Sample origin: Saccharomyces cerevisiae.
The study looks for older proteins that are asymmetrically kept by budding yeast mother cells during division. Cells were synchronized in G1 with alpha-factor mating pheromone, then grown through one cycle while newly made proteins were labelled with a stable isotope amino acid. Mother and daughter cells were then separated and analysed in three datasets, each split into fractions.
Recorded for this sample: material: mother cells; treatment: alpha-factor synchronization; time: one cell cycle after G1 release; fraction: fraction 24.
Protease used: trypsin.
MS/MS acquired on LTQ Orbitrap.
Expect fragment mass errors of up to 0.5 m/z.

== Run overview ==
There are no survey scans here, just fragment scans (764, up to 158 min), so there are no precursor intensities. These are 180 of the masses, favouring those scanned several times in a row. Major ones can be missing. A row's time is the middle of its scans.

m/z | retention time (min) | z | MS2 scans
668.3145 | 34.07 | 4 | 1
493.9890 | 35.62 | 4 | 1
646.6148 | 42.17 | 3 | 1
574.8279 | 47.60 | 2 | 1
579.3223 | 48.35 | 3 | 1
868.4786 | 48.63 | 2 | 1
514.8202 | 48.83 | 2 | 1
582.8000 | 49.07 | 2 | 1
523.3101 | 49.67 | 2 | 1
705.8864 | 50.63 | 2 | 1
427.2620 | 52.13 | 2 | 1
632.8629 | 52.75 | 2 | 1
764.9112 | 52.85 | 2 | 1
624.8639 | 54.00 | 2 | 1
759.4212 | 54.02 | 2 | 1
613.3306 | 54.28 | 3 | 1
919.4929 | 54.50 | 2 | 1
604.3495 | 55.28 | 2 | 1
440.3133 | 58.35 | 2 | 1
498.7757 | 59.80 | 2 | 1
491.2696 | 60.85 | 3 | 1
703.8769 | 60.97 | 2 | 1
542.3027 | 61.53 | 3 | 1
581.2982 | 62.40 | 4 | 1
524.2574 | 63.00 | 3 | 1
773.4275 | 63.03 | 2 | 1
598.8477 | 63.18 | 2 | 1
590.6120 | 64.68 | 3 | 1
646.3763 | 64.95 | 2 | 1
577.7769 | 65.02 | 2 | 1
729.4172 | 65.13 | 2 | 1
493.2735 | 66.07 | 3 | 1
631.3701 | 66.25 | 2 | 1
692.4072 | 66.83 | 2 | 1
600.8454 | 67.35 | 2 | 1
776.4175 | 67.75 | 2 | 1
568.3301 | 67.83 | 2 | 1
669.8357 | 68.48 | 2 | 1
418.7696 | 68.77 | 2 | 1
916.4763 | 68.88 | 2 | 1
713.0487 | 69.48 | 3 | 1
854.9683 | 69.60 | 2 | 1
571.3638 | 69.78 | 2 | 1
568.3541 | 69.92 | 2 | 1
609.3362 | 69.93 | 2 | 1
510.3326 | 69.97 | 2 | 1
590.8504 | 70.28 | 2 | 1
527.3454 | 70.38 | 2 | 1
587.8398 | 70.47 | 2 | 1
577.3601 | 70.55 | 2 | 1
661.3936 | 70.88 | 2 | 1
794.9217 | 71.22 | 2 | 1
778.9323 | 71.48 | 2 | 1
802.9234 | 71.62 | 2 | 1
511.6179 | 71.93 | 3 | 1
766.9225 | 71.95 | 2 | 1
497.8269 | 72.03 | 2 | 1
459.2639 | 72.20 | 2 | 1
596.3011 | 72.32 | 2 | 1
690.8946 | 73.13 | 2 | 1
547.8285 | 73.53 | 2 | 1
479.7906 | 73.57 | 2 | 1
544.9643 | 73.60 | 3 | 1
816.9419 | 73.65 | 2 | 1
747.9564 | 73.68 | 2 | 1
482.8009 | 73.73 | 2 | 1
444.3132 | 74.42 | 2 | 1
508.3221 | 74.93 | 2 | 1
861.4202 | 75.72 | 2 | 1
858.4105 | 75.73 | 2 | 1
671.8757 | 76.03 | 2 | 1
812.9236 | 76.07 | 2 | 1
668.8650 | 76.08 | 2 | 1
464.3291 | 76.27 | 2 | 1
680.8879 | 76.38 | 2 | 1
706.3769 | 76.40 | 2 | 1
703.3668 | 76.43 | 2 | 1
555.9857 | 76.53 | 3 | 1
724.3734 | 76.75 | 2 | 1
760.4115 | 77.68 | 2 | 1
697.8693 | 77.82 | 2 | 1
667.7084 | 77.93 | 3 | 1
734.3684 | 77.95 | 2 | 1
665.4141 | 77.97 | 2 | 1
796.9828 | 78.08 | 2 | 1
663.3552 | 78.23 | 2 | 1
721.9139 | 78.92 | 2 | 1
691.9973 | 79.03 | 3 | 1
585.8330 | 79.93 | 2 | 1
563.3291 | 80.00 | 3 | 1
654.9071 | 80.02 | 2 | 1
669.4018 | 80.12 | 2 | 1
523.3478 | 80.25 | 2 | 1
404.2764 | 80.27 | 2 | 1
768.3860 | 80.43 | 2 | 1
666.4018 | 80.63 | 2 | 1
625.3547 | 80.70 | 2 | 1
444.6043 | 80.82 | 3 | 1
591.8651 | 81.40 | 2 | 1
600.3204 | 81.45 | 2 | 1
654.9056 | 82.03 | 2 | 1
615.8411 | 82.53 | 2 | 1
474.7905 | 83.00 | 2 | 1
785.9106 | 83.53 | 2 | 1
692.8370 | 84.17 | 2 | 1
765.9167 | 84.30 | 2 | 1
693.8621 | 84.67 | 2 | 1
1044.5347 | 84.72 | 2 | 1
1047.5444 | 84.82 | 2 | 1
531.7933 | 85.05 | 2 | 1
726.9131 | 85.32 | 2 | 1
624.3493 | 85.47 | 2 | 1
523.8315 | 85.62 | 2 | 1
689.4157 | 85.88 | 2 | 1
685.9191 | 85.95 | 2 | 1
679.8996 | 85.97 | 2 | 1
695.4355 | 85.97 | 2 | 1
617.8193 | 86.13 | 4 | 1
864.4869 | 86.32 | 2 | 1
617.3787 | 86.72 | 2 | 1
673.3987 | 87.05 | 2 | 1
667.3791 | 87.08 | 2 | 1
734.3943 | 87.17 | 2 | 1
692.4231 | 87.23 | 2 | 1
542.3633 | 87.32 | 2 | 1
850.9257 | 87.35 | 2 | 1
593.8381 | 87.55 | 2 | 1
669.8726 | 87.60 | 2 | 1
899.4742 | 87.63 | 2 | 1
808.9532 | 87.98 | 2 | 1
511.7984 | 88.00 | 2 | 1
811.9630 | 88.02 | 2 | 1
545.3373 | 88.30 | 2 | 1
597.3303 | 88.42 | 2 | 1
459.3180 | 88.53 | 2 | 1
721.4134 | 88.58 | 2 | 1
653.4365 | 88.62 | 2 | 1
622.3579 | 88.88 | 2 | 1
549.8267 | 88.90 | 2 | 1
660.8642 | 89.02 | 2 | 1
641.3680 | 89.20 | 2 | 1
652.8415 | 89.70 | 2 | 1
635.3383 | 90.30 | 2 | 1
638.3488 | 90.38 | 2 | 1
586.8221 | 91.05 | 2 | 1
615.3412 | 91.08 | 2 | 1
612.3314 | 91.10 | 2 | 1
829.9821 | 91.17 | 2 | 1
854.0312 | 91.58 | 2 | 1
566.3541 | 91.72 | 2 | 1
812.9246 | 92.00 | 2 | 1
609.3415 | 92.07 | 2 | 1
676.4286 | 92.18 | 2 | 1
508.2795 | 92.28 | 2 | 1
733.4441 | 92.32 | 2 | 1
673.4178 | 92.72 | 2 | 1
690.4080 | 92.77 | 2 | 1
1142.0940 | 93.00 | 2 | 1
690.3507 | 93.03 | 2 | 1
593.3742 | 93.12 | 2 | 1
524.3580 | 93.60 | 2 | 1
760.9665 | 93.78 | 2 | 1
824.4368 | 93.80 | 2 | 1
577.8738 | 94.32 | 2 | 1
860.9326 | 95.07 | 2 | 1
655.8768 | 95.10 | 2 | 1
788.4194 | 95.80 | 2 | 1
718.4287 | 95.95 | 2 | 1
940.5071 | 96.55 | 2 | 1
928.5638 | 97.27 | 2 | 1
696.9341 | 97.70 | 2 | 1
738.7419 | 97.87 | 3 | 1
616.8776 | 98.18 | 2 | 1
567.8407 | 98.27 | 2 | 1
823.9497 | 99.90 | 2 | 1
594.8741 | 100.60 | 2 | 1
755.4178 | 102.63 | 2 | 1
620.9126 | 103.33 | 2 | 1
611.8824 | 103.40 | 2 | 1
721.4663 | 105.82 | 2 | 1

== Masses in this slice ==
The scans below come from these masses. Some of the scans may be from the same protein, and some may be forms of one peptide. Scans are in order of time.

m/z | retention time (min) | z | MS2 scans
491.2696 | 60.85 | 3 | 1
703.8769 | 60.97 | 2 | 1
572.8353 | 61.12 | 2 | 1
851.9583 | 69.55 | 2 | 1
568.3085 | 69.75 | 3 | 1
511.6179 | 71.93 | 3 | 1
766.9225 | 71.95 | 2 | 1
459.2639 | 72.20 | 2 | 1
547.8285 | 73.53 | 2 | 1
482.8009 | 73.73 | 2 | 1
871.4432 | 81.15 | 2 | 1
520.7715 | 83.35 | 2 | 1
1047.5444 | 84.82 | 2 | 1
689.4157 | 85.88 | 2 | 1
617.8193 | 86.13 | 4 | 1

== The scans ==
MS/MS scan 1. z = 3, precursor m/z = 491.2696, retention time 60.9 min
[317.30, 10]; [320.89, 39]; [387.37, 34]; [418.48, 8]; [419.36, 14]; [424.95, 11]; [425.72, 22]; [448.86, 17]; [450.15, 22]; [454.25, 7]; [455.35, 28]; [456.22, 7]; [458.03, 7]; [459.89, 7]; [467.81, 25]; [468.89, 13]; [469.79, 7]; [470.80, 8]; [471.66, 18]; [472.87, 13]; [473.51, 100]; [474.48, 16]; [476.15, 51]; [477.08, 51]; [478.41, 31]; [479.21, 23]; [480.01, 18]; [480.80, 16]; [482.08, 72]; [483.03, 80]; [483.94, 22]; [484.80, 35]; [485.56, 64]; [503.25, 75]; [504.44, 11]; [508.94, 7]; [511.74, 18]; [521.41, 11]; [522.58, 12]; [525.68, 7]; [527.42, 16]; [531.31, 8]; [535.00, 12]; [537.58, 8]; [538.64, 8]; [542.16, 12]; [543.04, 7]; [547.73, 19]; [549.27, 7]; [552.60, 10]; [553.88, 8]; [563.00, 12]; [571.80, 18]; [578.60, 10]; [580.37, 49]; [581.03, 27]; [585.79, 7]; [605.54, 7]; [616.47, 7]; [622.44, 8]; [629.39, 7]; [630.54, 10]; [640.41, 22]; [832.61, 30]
Ranking: {"AGALHATPLHWAAR": 0.99}
Identified fragments:
y3	317.30
y4	503.25
y5	640.41
y5 2+	320.89
y7 2+	425.72
y8 2+	476.15
y9 2+	511.74
y10 2+	580.37
y10 3+	387.37
b5	450.15
b6	521.41
b9	832.61
b11 2+	578.60
b7 or y5-H2O	622.44
y4 13C	504.44

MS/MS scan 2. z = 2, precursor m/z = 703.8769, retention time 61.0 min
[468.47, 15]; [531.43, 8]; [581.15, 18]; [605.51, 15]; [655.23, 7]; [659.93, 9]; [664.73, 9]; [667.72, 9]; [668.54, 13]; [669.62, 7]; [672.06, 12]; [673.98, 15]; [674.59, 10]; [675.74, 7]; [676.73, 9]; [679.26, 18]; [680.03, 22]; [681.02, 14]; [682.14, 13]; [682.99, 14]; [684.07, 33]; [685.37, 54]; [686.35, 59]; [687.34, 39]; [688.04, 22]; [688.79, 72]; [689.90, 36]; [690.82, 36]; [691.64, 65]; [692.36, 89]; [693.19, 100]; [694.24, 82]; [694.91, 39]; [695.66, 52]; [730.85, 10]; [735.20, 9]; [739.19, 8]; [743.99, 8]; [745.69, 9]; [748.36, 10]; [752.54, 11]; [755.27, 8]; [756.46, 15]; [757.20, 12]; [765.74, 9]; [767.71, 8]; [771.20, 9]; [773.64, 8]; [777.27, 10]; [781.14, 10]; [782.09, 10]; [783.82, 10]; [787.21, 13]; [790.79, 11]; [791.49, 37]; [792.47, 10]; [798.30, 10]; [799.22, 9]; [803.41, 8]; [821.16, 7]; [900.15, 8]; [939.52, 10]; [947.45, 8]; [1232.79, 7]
Ranking: {"VFVNGVWHGVHR": 0.90}
Identified fragments:
y4	468.47
y5	605.51
y6	791.49
y8	947.45
y9 2+	531.43
y10 2+	581.15
b8	939.52
b11	1232.79
y6-H2O	773.64
parent-H2O 2+	694.91
y6 13C	792.47

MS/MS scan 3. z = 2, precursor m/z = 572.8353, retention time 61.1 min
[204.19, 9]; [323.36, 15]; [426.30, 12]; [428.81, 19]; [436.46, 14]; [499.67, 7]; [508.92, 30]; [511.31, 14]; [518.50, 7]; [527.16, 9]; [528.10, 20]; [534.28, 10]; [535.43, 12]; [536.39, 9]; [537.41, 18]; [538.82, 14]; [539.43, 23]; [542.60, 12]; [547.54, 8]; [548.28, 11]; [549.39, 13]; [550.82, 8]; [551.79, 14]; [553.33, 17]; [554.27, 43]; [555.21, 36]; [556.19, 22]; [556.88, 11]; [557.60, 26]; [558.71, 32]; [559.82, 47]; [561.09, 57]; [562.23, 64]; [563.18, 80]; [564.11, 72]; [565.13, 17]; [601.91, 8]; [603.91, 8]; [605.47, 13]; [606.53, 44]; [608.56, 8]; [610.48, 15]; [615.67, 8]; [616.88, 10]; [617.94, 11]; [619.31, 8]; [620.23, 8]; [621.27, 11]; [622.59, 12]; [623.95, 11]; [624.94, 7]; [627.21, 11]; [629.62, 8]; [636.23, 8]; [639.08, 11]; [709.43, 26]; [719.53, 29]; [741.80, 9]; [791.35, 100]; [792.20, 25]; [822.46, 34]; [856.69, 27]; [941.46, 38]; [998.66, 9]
Ranking: {"AGC[+57.0215]HIAVILGK[+6.0201]": 0.99}
Identified fragments:
y3	323.36
y4	436.46
y5	535.43
y6	606.53
y7	719.53
y8	856.69
y9 2+	508.92
y10 2+	537.41
b4	426.30
b5	539.43
b6	610.48
b7	709.43
b8	822.46
y5-NH3	518.50
a5	511.31

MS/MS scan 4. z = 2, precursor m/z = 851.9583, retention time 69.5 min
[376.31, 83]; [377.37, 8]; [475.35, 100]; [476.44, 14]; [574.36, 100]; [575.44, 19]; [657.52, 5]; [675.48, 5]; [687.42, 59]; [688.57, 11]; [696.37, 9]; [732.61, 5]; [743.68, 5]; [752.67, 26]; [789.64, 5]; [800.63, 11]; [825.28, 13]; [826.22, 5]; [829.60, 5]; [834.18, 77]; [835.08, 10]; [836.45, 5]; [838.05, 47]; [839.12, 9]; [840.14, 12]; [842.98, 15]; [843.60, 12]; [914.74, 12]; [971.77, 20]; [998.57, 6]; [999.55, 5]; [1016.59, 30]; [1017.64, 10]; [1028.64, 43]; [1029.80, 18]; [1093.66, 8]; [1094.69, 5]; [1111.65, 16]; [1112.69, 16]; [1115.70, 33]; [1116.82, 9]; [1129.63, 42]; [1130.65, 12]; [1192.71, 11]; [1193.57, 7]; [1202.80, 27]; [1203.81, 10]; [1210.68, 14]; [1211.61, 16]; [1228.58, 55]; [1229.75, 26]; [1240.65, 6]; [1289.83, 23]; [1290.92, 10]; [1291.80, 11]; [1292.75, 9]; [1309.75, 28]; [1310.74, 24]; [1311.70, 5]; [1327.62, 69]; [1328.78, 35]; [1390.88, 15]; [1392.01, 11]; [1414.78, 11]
Ranking: {"AQLTSSSGGNIIVVSNR": 0.99}
Identified fragments:
y3	376.31
y4	475.35
y5	574.36
y6	687.42
y7	800.63
y8	914.74
y9	971.77
y10	1028.64
y11	1115.70
y12	1202.80
y13	1289.83
y14	1390.88
y15 2+	752.67
b7	675.48
b8	732.61
b9	789.64
b11	1016.59
b12	1129.63
b15	1414.78
y15-H2O 2+	743.68
b7-H2O	657.52
b11-H2O	998.57
b12-H2O	1111.65
b13-H2O	1210.68
b13-NH3	1211.61
b14-H2O	1309.75
parent-H2O 2+	842.98
y3 13C	377.37
y4 13C	476.44
y5 13C	575.44
y6 13C	688.57
b11 13C	1017.64
y10 13C	1029.80
y11 13C	1116.82
b12 13C	1130.65
y12 13C	1203.81
y13 13C	1290.92
y14 13C	1392.01

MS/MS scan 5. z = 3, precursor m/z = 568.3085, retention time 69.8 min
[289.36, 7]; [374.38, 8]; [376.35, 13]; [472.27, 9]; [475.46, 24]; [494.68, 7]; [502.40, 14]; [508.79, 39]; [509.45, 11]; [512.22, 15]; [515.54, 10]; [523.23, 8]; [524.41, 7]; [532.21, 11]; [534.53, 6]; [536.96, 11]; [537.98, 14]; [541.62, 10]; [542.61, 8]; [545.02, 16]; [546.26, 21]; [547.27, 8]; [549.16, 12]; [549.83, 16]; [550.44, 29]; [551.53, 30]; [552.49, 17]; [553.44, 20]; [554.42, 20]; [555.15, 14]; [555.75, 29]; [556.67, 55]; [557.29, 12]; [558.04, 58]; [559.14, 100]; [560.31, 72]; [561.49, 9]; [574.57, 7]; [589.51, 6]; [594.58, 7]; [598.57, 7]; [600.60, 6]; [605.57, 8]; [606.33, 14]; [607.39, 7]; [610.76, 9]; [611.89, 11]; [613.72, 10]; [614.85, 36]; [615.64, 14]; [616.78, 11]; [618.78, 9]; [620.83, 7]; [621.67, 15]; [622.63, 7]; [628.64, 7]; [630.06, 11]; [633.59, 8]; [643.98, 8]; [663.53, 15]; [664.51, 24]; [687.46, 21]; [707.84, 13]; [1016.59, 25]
The same neutral mass as scan 4, at another charge and at about the same time. Shared peaks include scan 4's b11, y3, y4, y5 and y6.
Ranking: {"AQLTSSSGGNIIVVSNR": 0.90}
Identified fragments:
y2	289.36
y3	376.35
y4	475.46
y5	574.57
y6	687.46
y11 2+	558.04
b11	1016.59
b11 2+	508.79
b13 2+	614.85
b14 2+	664.51
b12-H2O 2+	556.67

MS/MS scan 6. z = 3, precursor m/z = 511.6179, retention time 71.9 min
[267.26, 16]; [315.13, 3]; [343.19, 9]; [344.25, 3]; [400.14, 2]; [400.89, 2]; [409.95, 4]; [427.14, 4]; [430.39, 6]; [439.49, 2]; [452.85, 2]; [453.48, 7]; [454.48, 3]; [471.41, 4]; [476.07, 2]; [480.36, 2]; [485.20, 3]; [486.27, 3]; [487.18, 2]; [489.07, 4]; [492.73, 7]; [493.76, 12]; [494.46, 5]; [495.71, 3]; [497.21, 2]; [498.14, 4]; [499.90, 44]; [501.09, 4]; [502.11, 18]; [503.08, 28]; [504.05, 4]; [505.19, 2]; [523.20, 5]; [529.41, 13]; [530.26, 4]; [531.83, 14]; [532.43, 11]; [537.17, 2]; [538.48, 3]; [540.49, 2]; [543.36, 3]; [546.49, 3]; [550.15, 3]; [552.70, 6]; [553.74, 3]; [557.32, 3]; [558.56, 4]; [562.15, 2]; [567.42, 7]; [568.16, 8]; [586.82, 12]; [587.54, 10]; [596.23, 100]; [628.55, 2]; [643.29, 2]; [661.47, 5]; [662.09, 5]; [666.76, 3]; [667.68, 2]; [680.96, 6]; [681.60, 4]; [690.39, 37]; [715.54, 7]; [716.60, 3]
Ranking: {"GPGMGAPLHSVVIAAR": 0.99}
Identified fragments:
y4	430.39
y5	529.41
y6	628.55
y7	715.54
y10 2+	531.83
y12 2+	596.23
b4	343.19
b5	400.14
b11 2+	503.08
y12-H2O 2+	586.82
b11-H2O 2+	493.76
y5 13C	530.26
y7 13C	716.60

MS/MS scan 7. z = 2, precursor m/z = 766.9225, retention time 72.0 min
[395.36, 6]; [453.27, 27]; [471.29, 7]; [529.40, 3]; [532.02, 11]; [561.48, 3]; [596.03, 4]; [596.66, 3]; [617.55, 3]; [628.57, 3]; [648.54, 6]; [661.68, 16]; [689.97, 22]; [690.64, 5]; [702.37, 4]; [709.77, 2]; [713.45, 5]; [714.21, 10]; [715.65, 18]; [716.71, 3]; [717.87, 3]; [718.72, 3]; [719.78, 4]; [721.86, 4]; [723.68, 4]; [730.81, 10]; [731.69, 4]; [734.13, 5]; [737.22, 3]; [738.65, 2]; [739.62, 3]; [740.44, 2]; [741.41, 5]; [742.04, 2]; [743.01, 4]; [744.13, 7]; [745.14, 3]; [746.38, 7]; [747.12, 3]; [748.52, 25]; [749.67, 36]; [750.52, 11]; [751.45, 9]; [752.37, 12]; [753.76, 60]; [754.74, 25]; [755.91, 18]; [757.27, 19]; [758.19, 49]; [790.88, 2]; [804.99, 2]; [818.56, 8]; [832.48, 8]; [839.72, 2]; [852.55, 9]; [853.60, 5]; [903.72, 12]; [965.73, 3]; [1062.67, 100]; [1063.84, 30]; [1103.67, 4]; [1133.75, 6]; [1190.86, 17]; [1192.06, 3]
Same neutral mass as scan 6, in a different charge state and at about the same time. Recurring here: that scan's y5, y6, y7 and y10 2+.
Ranking: {"GPGMGAPLHSVVIAAR": 0.99}
Identified fragments:
y5	529.40
y6	628.57
y7	715.65
y8	852.55
y9	965.73
y10	1062.67
y10 2+	532.02
y11	1133.75
y12	1190.86
y13 2+	661.68
y14 2+	689.97
b6	471.29
b9	818.56
b12	1103.67
b6-H2O	453.27
parent-H2O 2+	758.19
y7 13C	716.71
y8 13C	853.60
y10 13C	1063.84

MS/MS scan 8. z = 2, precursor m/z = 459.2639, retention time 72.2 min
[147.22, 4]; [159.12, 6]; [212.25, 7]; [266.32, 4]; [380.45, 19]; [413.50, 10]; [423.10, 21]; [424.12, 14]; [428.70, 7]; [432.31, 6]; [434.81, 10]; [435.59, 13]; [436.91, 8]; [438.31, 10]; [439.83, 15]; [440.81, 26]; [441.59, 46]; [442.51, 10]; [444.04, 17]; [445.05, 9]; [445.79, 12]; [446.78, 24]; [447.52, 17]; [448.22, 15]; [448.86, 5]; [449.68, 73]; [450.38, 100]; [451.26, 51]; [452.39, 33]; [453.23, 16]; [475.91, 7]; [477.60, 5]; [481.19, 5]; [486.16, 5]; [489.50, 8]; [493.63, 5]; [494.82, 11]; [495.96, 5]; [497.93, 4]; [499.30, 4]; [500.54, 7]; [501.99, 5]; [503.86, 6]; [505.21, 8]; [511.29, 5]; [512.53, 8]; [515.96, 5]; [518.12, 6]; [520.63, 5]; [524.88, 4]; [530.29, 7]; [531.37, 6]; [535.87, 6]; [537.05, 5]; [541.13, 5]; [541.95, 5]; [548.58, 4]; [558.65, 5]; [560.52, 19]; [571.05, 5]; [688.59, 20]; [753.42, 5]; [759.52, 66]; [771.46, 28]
Ranking: {"ASAQFFLK[+6.0201]": 0.99}
Identified fragments:
y2	266.32
y3	413.50
y4	560.52
y5	688.59
y6	759.52
y6 2+	380.45
b2	159.12
b5	505.21
b3-H2O	212.25
parent-H2O 2+	450.38

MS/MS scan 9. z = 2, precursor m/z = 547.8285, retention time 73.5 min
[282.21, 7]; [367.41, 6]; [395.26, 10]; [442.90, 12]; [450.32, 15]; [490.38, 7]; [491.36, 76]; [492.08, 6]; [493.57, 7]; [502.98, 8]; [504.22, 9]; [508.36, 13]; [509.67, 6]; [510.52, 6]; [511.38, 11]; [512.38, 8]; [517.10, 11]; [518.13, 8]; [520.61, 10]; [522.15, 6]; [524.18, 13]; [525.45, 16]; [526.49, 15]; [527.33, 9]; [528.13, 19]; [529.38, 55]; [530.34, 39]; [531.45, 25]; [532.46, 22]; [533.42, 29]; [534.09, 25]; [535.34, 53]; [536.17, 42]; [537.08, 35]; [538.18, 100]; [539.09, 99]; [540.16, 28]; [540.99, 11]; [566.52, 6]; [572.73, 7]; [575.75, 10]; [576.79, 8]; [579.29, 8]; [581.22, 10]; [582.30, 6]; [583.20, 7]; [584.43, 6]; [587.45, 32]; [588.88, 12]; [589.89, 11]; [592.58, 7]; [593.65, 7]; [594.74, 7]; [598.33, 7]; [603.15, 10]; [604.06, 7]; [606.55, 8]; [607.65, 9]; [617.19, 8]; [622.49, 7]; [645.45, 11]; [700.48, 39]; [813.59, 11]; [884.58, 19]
Ranking: {"IPAIIHGFAR": 0.99}
Identified fragments:
y4	450.32
y5	587.45
y6	700.48
y7	813.59
y8	884.58
y8 2+	442.90
y9 2+	491.36
b3	282.21
b4	395.26
b5	508.36
b6	645.45
b5-H2O	490.38
a4	367.41

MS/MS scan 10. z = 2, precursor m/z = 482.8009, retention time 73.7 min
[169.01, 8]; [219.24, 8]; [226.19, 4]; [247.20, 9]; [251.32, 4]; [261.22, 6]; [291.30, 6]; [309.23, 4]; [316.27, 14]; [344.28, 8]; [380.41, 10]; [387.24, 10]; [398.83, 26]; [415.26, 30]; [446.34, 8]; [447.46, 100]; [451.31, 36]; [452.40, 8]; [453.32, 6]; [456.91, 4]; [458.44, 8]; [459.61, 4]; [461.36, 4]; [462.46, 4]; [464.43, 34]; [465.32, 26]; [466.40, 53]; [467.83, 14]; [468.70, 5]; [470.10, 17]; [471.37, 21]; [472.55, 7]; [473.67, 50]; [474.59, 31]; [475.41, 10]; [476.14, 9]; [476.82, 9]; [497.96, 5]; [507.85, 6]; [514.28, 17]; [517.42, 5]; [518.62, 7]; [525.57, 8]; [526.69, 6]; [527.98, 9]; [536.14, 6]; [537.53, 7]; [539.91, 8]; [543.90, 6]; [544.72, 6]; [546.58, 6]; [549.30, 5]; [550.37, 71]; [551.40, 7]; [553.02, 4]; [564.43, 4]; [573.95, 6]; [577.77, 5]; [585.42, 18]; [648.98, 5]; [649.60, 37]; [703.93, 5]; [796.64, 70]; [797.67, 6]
Ranking: {"APFVVALNK[+6.0201]": 0.99}
Identified fragments:
y3	380.41
y4	451.31
y5	550.37
y6	649.60
y7	796.64
y7 2+	398.83
y8 2+	447.46
b3	316.27
b4	415.26
b5	514.28
b6	585.42
a4	387.24
parent-H2O 2+	473.67
y4 13C	452.40
y5 13C	551.40
y7 13C	797.67

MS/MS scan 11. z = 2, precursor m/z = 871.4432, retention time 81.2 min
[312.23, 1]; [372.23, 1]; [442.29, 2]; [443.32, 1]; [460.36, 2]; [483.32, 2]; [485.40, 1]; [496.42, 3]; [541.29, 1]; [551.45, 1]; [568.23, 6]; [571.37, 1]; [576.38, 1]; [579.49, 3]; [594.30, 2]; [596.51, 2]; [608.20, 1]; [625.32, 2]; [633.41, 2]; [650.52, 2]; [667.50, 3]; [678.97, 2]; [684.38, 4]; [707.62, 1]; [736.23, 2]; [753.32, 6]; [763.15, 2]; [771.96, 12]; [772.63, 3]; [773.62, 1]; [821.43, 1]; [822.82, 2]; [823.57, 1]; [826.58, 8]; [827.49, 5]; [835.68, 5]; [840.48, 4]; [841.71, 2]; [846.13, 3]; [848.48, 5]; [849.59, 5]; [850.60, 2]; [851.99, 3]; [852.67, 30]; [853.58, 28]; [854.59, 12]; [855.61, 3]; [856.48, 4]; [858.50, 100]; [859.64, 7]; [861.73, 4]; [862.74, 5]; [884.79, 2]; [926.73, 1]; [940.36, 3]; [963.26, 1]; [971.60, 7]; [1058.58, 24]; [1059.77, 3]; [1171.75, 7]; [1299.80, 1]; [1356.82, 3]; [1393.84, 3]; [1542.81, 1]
Ranking: {"AQWGQISIPQHFSSR": 0.99}
Identified fragments:
y4	496.42
y5	633.41
y7	858.50
y8	971.60
y9	1058.58
y10	1171.75
y11 2+	650.52
y12	1356.82
y12 2+	678.97
y13 2+	771.96
b5	571.37
b6	684.38
b12	1393.84
y7-H2O	840.48
b6-NH3	667.50
a8	856.48
parent-H2O 2+	862.74
y7 13C	859.64
y9 13C	1059.77

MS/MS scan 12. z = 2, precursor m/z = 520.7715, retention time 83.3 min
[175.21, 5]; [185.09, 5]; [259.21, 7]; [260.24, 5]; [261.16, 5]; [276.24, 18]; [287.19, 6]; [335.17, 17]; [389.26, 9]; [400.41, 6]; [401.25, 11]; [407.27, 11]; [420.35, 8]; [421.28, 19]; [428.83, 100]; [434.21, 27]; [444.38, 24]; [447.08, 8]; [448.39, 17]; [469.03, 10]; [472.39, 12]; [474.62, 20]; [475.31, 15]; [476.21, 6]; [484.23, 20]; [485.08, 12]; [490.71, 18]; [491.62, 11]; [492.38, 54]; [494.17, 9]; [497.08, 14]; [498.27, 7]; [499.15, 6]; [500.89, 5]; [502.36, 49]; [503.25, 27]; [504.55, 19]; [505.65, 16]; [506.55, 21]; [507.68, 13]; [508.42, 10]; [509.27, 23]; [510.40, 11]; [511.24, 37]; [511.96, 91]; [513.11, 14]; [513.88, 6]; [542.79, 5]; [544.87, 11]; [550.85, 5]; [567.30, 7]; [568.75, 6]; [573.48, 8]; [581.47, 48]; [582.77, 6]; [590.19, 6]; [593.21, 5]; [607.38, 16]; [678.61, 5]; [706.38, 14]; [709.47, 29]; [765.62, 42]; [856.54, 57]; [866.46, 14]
Ranking: {"AIFQFVC[+57.0215]R": 0.99}
Identified fragments:
y1	175.21
y2	335.17
y3	434.21
y4	581.47
y5	709.47
y6	856.54
y6 2+	428.83
b2	185.09
b5	607.38
b6	706.38
b7	866.46
parent-H2O 2+	511.96

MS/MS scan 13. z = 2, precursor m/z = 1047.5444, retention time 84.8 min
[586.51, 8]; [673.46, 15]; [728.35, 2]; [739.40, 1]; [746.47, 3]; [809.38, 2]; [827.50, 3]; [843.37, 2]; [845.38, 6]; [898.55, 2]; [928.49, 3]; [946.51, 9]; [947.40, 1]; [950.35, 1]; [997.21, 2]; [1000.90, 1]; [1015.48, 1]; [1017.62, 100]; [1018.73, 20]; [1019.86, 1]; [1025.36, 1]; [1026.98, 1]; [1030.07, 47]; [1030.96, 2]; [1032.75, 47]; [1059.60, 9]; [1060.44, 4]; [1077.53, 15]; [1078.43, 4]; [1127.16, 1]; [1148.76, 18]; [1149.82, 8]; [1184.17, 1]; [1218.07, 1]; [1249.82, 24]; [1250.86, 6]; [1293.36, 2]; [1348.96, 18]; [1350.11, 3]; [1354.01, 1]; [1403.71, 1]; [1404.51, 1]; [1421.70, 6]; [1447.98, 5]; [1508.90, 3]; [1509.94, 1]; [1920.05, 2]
Ranking: {"GVC[+57.0215]ASTAVVTMPLQSPVTNR[+6.0201]": 0.90}
Identified fragments:
y9	1017.62
y10	1148.76
y11	1249.82
y12	1348.96
y13	1447.98
b8	746.47
b10	946.51
b11	1077.53
b8-H2O	728.35
b9-H2O	827.50
b10-H2O	928.49
b11-H2O	1059.60
b10 13C	947.40
y9 13C	1018.73
b11-H2O 13C	1060.44
b11 13C	1078.43
y10 13C	1149.82
y11 13C	1250.86
y12 13C	1350.11

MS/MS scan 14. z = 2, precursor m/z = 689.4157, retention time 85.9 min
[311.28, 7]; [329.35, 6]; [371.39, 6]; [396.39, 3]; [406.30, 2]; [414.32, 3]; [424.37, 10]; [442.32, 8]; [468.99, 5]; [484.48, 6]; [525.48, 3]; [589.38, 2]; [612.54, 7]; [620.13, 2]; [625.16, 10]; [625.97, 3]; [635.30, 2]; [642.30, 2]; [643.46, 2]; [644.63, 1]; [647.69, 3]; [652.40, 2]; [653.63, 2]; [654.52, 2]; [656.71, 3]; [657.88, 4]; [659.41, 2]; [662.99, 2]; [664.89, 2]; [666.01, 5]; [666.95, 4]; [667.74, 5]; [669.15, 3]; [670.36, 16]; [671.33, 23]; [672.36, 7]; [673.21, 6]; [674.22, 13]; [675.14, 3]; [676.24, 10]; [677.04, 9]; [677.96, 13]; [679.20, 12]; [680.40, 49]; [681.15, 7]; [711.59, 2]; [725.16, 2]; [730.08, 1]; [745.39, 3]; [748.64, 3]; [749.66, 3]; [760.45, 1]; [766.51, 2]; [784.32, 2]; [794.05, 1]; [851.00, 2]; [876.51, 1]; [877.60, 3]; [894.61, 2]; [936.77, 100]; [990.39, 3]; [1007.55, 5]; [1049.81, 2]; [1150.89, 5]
Ranking: {"INTLPQVQLPVR": 0.99}
Identified fragments:
y3	371.39
y4	484.48
y5	612.54
y8	936.77
y8 2+	468.99
y9 2+	525.48
y10	1150.89
b3	329.35
b4	442.32
b7	766.51
b8	894.61
b9	1007.55
b3-H2O	311.28
b4-H2O	424.37
b7-H2O	748.64
b8-NH3	877.60
a4	414.32
parent-H2O 2+	680.40

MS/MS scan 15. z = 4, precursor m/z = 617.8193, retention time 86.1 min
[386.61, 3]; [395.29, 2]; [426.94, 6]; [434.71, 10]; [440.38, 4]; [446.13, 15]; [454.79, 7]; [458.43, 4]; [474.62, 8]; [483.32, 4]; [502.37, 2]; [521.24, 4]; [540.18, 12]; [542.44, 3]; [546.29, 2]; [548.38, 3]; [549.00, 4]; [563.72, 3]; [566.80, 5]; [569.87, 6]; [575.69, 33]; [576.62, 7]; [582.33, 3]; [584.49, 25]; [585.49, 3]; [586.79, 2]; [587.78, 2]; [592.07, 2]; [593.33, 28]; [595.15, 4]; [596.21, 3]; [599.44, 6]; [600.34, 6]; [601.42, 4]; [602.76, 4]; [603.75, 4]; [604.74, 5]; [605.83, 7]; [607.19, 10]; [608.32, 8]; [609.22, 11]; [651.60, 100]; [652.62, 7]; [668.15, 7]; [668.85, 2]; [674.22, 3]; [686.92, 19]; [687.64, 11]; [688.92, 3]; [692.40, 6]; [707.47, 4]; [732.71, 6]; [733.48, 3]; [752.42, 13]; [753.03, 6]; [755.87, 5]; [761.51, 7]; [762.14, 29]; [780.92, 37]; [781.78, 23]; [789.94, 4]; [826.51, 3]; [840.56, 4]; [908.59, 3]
Ranking: {"AAEIQM[+15.9949]VTVNNNIMAAPVM[+15.9949]YKK": 0.25, "AAEIQMVTVNNNIM[+15.9949]AAPVM[+15.9949]YKK": 0.10, "AAEIQM[+15.9949]VTVNNNIM[+15.9949]AAPVMYKK": 0.05}
Identified fragments under the best match:
y10 2+	584.49
b12 2+	651.60

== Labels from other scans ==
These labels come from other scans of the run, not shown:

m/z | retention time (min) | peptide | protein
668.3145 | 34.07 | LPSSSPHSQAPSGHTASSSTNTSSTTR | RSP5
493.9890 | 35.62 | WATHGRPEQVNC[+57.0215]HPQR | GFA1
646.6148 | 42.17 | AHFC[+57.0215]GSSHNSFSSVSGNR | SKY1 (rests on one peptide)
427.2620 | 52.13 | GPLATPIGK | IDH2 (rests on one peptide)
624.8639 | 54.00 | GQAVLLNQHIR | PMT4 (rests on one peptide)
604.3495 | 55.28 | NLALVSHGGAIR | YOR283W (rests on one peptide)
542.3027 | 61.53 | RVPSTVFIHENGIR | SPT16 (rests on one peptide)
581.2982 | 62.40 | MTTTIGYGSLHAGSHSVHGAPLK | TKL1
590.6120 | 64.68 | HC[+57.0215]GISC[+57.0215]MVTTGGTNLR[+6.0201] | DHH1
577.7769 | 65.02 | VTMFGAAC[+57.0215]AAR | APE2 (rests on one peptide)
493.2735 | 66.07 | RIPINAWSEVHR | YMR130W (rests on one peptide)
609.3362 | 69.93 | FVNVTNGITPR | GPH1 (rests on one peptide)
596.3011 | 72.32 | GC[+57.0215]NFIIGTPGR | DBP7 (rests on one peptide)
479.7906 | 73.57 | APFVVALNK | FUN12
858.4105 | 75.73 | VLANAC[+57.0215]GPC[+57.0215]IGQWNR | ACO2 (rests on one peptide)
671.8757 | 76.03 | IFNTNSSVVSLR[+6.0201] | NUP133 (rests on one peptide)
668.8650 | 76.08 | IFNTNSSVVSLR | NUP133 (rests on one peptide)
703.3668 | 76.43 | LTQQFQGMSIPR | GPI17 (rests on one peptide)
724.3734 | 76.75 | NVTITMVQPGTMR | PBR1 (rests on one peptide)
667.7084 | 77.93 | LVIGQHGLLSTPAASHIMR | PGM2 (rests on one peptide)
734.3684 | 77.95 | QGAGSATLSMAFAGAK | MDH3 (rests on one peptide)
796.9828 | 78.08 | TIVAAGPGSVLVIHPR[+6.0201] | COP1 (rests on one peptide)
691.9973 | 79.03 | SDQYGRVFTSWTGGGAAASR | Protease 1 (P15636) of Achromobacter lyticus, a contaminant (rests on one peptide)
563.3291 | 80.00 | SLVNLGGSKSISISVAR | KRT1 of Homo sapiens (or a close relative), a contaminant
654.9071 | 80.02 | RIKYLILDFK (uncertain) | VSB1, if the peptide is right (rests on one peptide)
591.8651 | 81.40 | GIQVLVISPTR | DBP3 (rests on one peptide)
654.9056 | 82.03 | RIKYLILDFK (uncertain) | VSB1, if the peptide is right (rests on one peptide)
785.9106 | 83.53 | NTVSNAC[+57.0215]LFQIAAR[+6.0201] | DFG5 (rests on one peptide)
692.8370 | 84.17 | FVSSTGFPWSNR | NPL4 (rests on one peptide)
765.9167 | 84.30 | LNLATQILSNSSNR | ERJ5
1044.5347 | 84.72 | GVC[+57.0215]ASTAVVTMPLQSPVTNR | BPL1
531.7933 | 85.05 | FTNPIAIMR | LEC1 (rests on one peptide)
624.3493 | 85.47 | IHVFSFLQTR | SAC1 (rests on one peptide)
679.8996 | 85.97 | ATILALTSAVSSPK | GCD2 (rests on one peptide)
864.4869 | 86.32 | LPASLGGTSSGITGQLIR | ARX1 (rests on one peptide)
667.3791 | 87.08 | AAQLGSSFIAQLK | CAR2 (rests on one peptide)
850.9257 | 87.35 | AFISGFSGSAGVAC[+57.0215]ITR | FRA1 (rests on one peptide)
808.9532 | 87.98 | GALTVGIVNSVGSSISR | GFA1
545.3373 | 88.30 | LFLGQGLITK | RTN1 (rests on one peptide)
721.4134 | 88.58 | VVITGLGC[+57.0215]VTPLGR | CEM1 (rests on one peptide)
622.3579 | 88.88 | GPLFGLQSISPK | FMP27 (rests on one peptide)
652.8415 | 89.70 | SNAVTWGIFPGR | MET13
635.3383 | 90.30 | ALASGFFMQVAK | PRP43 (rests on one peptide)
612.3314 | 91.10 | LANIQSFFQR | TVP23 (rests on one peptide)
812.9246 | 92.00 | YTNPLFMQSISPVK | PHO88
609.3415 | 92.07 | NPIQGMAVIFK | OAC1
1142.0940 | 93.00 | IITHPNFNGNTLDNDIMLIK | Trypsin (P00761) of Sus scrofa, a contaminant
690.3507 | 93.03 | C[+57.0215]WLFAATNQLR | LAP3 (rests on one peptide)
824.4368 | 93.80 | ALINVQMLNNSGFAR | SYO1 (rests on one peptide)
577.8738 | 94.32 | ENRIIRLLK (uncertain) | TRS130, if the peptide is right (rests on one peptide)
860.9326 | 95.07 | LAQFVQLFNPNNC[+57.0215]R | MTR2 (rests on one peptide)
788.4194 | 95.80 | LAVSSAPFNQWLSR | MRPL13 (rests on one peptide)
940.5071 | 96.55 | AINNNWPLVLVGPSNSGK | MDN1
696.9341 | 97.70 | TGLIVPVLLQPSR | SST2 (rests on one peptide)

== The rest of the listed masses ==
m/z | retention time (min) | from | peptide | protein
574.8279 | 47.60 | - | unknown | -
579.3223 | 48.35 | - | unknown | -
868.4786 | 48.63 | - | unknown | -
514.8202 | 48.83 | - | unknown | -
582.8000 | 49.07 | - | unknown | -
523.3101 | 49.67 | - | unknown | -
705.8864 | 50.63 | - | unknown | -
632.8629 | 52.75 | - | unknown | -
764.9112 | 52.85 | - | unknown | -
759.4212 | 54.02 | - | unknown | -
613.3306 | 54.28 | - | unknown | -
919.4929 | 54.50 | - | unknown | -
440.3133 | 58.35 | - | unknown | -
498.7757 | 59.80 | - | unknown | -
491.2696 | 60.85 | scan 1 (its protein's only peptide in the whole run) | AGALHATPLHWAAR | AKR1 (rests on one peptide)
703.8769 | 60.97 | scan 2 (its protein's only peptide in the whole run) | VFVNGVWHGVHR | RPB2 (rests on one peptide)
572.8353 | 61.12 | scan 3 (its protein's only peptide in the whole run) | AGC[+57.0215]HIAVILGK[+6.0201] | HTS1 (rests on one peptide)
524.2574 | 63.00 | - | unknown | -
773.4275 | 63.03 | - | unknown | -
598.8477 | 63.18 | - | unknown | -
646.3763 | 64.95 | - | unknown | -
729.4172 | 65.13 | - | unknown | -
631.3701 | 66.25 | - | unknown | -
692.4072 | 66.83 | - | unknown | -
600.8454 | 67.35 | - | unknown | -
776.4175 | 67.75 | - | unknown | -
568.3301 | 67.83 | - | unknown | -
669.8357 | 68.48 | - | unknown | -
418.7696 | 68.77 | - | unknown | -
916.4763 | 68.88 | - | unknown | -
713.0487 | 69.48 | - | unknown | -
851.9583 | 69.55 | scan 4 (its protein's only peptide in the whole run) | AQLTSSSGGNIIVVSNR | TPS1 (rests on one peptide)
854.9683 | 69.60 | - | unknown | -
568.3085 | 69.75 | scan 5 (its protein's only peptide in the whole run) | AQLTSSSGGNIIVVSNR | TPS1 (rests on one peptide)
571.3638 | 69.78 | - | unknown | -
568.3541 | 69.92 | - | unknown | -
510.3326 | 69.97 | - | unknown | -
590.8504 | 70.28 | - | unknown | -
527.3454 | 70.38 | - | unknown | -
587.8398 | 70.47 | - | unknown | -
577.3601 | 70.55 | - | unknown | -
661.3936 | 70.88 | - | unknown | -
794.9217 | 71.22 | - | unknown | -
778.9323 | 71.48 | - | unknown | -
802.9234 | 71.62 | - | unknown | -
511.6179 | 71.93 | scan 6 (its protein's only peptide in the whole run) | GPGMGAPLHSVVIAAR | KAE1 (rests on one peptide)
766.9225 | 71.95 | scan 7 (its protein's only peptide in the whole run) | GPGMGAPLHSVVIAAR | KAE1 (rests on one peptide)
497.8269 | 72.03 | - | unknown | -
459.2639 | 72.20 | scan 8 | ASAQFFLK[+6.0201] | CHA1
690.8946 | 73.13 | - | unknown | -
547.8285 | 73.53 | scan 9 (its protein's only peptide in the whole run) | IPAIIHGFAR | GCG1 (rests on one peptide)
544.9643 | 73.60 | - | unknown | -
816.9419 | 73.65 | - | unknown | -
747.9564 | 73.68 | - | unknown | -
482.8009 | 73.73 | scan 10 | APFVVALNK[+6.0201] | FUN12
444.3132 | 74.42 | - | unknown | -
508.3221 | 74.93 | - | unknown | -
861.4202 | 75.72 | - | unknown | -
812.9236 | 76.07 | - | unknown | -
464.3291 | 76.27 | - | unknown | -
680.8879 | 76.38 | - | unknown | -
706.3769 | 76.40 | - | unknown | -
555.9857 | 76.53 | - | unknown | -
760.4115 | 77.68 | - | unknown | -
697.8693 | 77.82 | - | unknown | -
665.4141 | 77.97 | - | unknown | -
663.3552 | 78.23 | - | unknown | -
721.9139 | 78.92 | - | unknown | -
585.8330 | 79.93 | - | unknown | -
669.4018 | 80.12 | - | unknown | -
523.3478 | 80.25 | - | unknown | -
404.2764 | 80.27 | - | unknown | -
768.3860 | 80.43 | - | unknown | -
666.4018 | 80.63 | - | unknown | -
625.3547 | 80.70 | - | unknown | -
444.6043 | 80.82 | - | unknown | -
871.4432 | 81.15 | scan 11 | AQWGQISIPQHFSSR | MET13
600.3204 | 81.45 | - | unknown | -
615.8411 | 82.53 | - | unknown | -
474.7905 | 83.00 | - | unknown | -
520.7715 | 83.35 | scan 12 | AIFQFVC[+57.0215]R | ECM29
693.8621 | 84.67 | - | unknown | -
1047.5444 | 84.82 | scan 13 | GVC[+57.0215]ASTAVVTMPLQSPVTNR[+6.0201] | BPL1
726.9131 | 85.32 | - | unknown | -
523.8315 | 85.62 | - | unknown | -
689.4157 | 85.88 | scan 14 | INTLPQVQLPVR | ECM29
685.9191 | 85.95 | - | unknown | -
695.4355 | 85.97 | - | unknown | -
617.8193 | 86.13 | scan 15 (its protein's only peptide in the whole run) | AAEIQM[+15.9949]VTVNNNIMAAPVM[+15.9949]YKK (only a guess) | YPR196W, if the peptide is right (rests on one peptide)
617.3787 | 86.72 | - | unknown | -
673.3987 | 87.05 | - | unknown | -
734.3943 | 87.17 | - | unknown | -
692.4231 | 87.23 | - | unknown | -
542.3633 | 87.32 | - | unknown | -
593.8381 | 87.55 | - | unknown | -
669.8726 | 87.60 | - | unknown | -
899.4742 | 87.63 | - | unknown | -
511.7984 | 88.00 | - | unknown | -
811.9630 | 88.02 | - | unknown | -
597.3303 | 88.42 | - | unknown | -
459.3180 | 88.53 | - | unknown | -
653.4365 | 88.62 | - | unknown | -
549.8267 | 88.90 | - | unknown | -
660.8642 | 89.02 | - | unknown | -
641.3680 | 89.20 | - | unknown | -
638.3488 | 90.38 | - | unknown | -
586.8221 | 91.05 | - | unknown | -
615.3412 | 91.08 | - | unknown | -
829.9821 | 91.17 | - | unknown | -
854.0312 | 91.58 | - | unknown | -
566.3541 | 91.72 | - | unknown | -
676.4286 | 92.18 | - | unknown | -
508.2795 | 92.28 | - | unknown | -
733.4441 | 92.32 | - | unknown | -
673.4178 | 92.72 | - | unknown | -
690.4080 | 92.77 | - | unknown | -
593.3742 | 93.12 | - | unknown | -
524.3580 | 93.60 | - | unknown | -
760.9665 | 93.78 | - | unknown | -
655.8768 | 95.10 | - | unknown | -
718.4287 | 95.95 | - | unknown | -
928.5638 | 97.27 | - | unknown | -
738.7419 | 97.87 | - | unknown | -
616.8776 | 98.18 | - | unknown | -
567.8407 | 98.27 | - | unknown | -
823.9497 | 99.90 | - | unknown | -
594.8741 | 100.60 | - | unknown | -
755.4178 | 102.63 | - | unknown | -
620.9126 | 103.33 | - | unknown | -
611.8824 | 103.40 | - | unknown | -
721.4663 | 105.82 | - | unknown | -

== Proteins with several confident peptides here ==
- Scans 12 and 14: 2 peptides of Proteasome component ECM29 (ECM29, P38737). These scans cover residues 67-78 and 237-244 of its 1868 residues.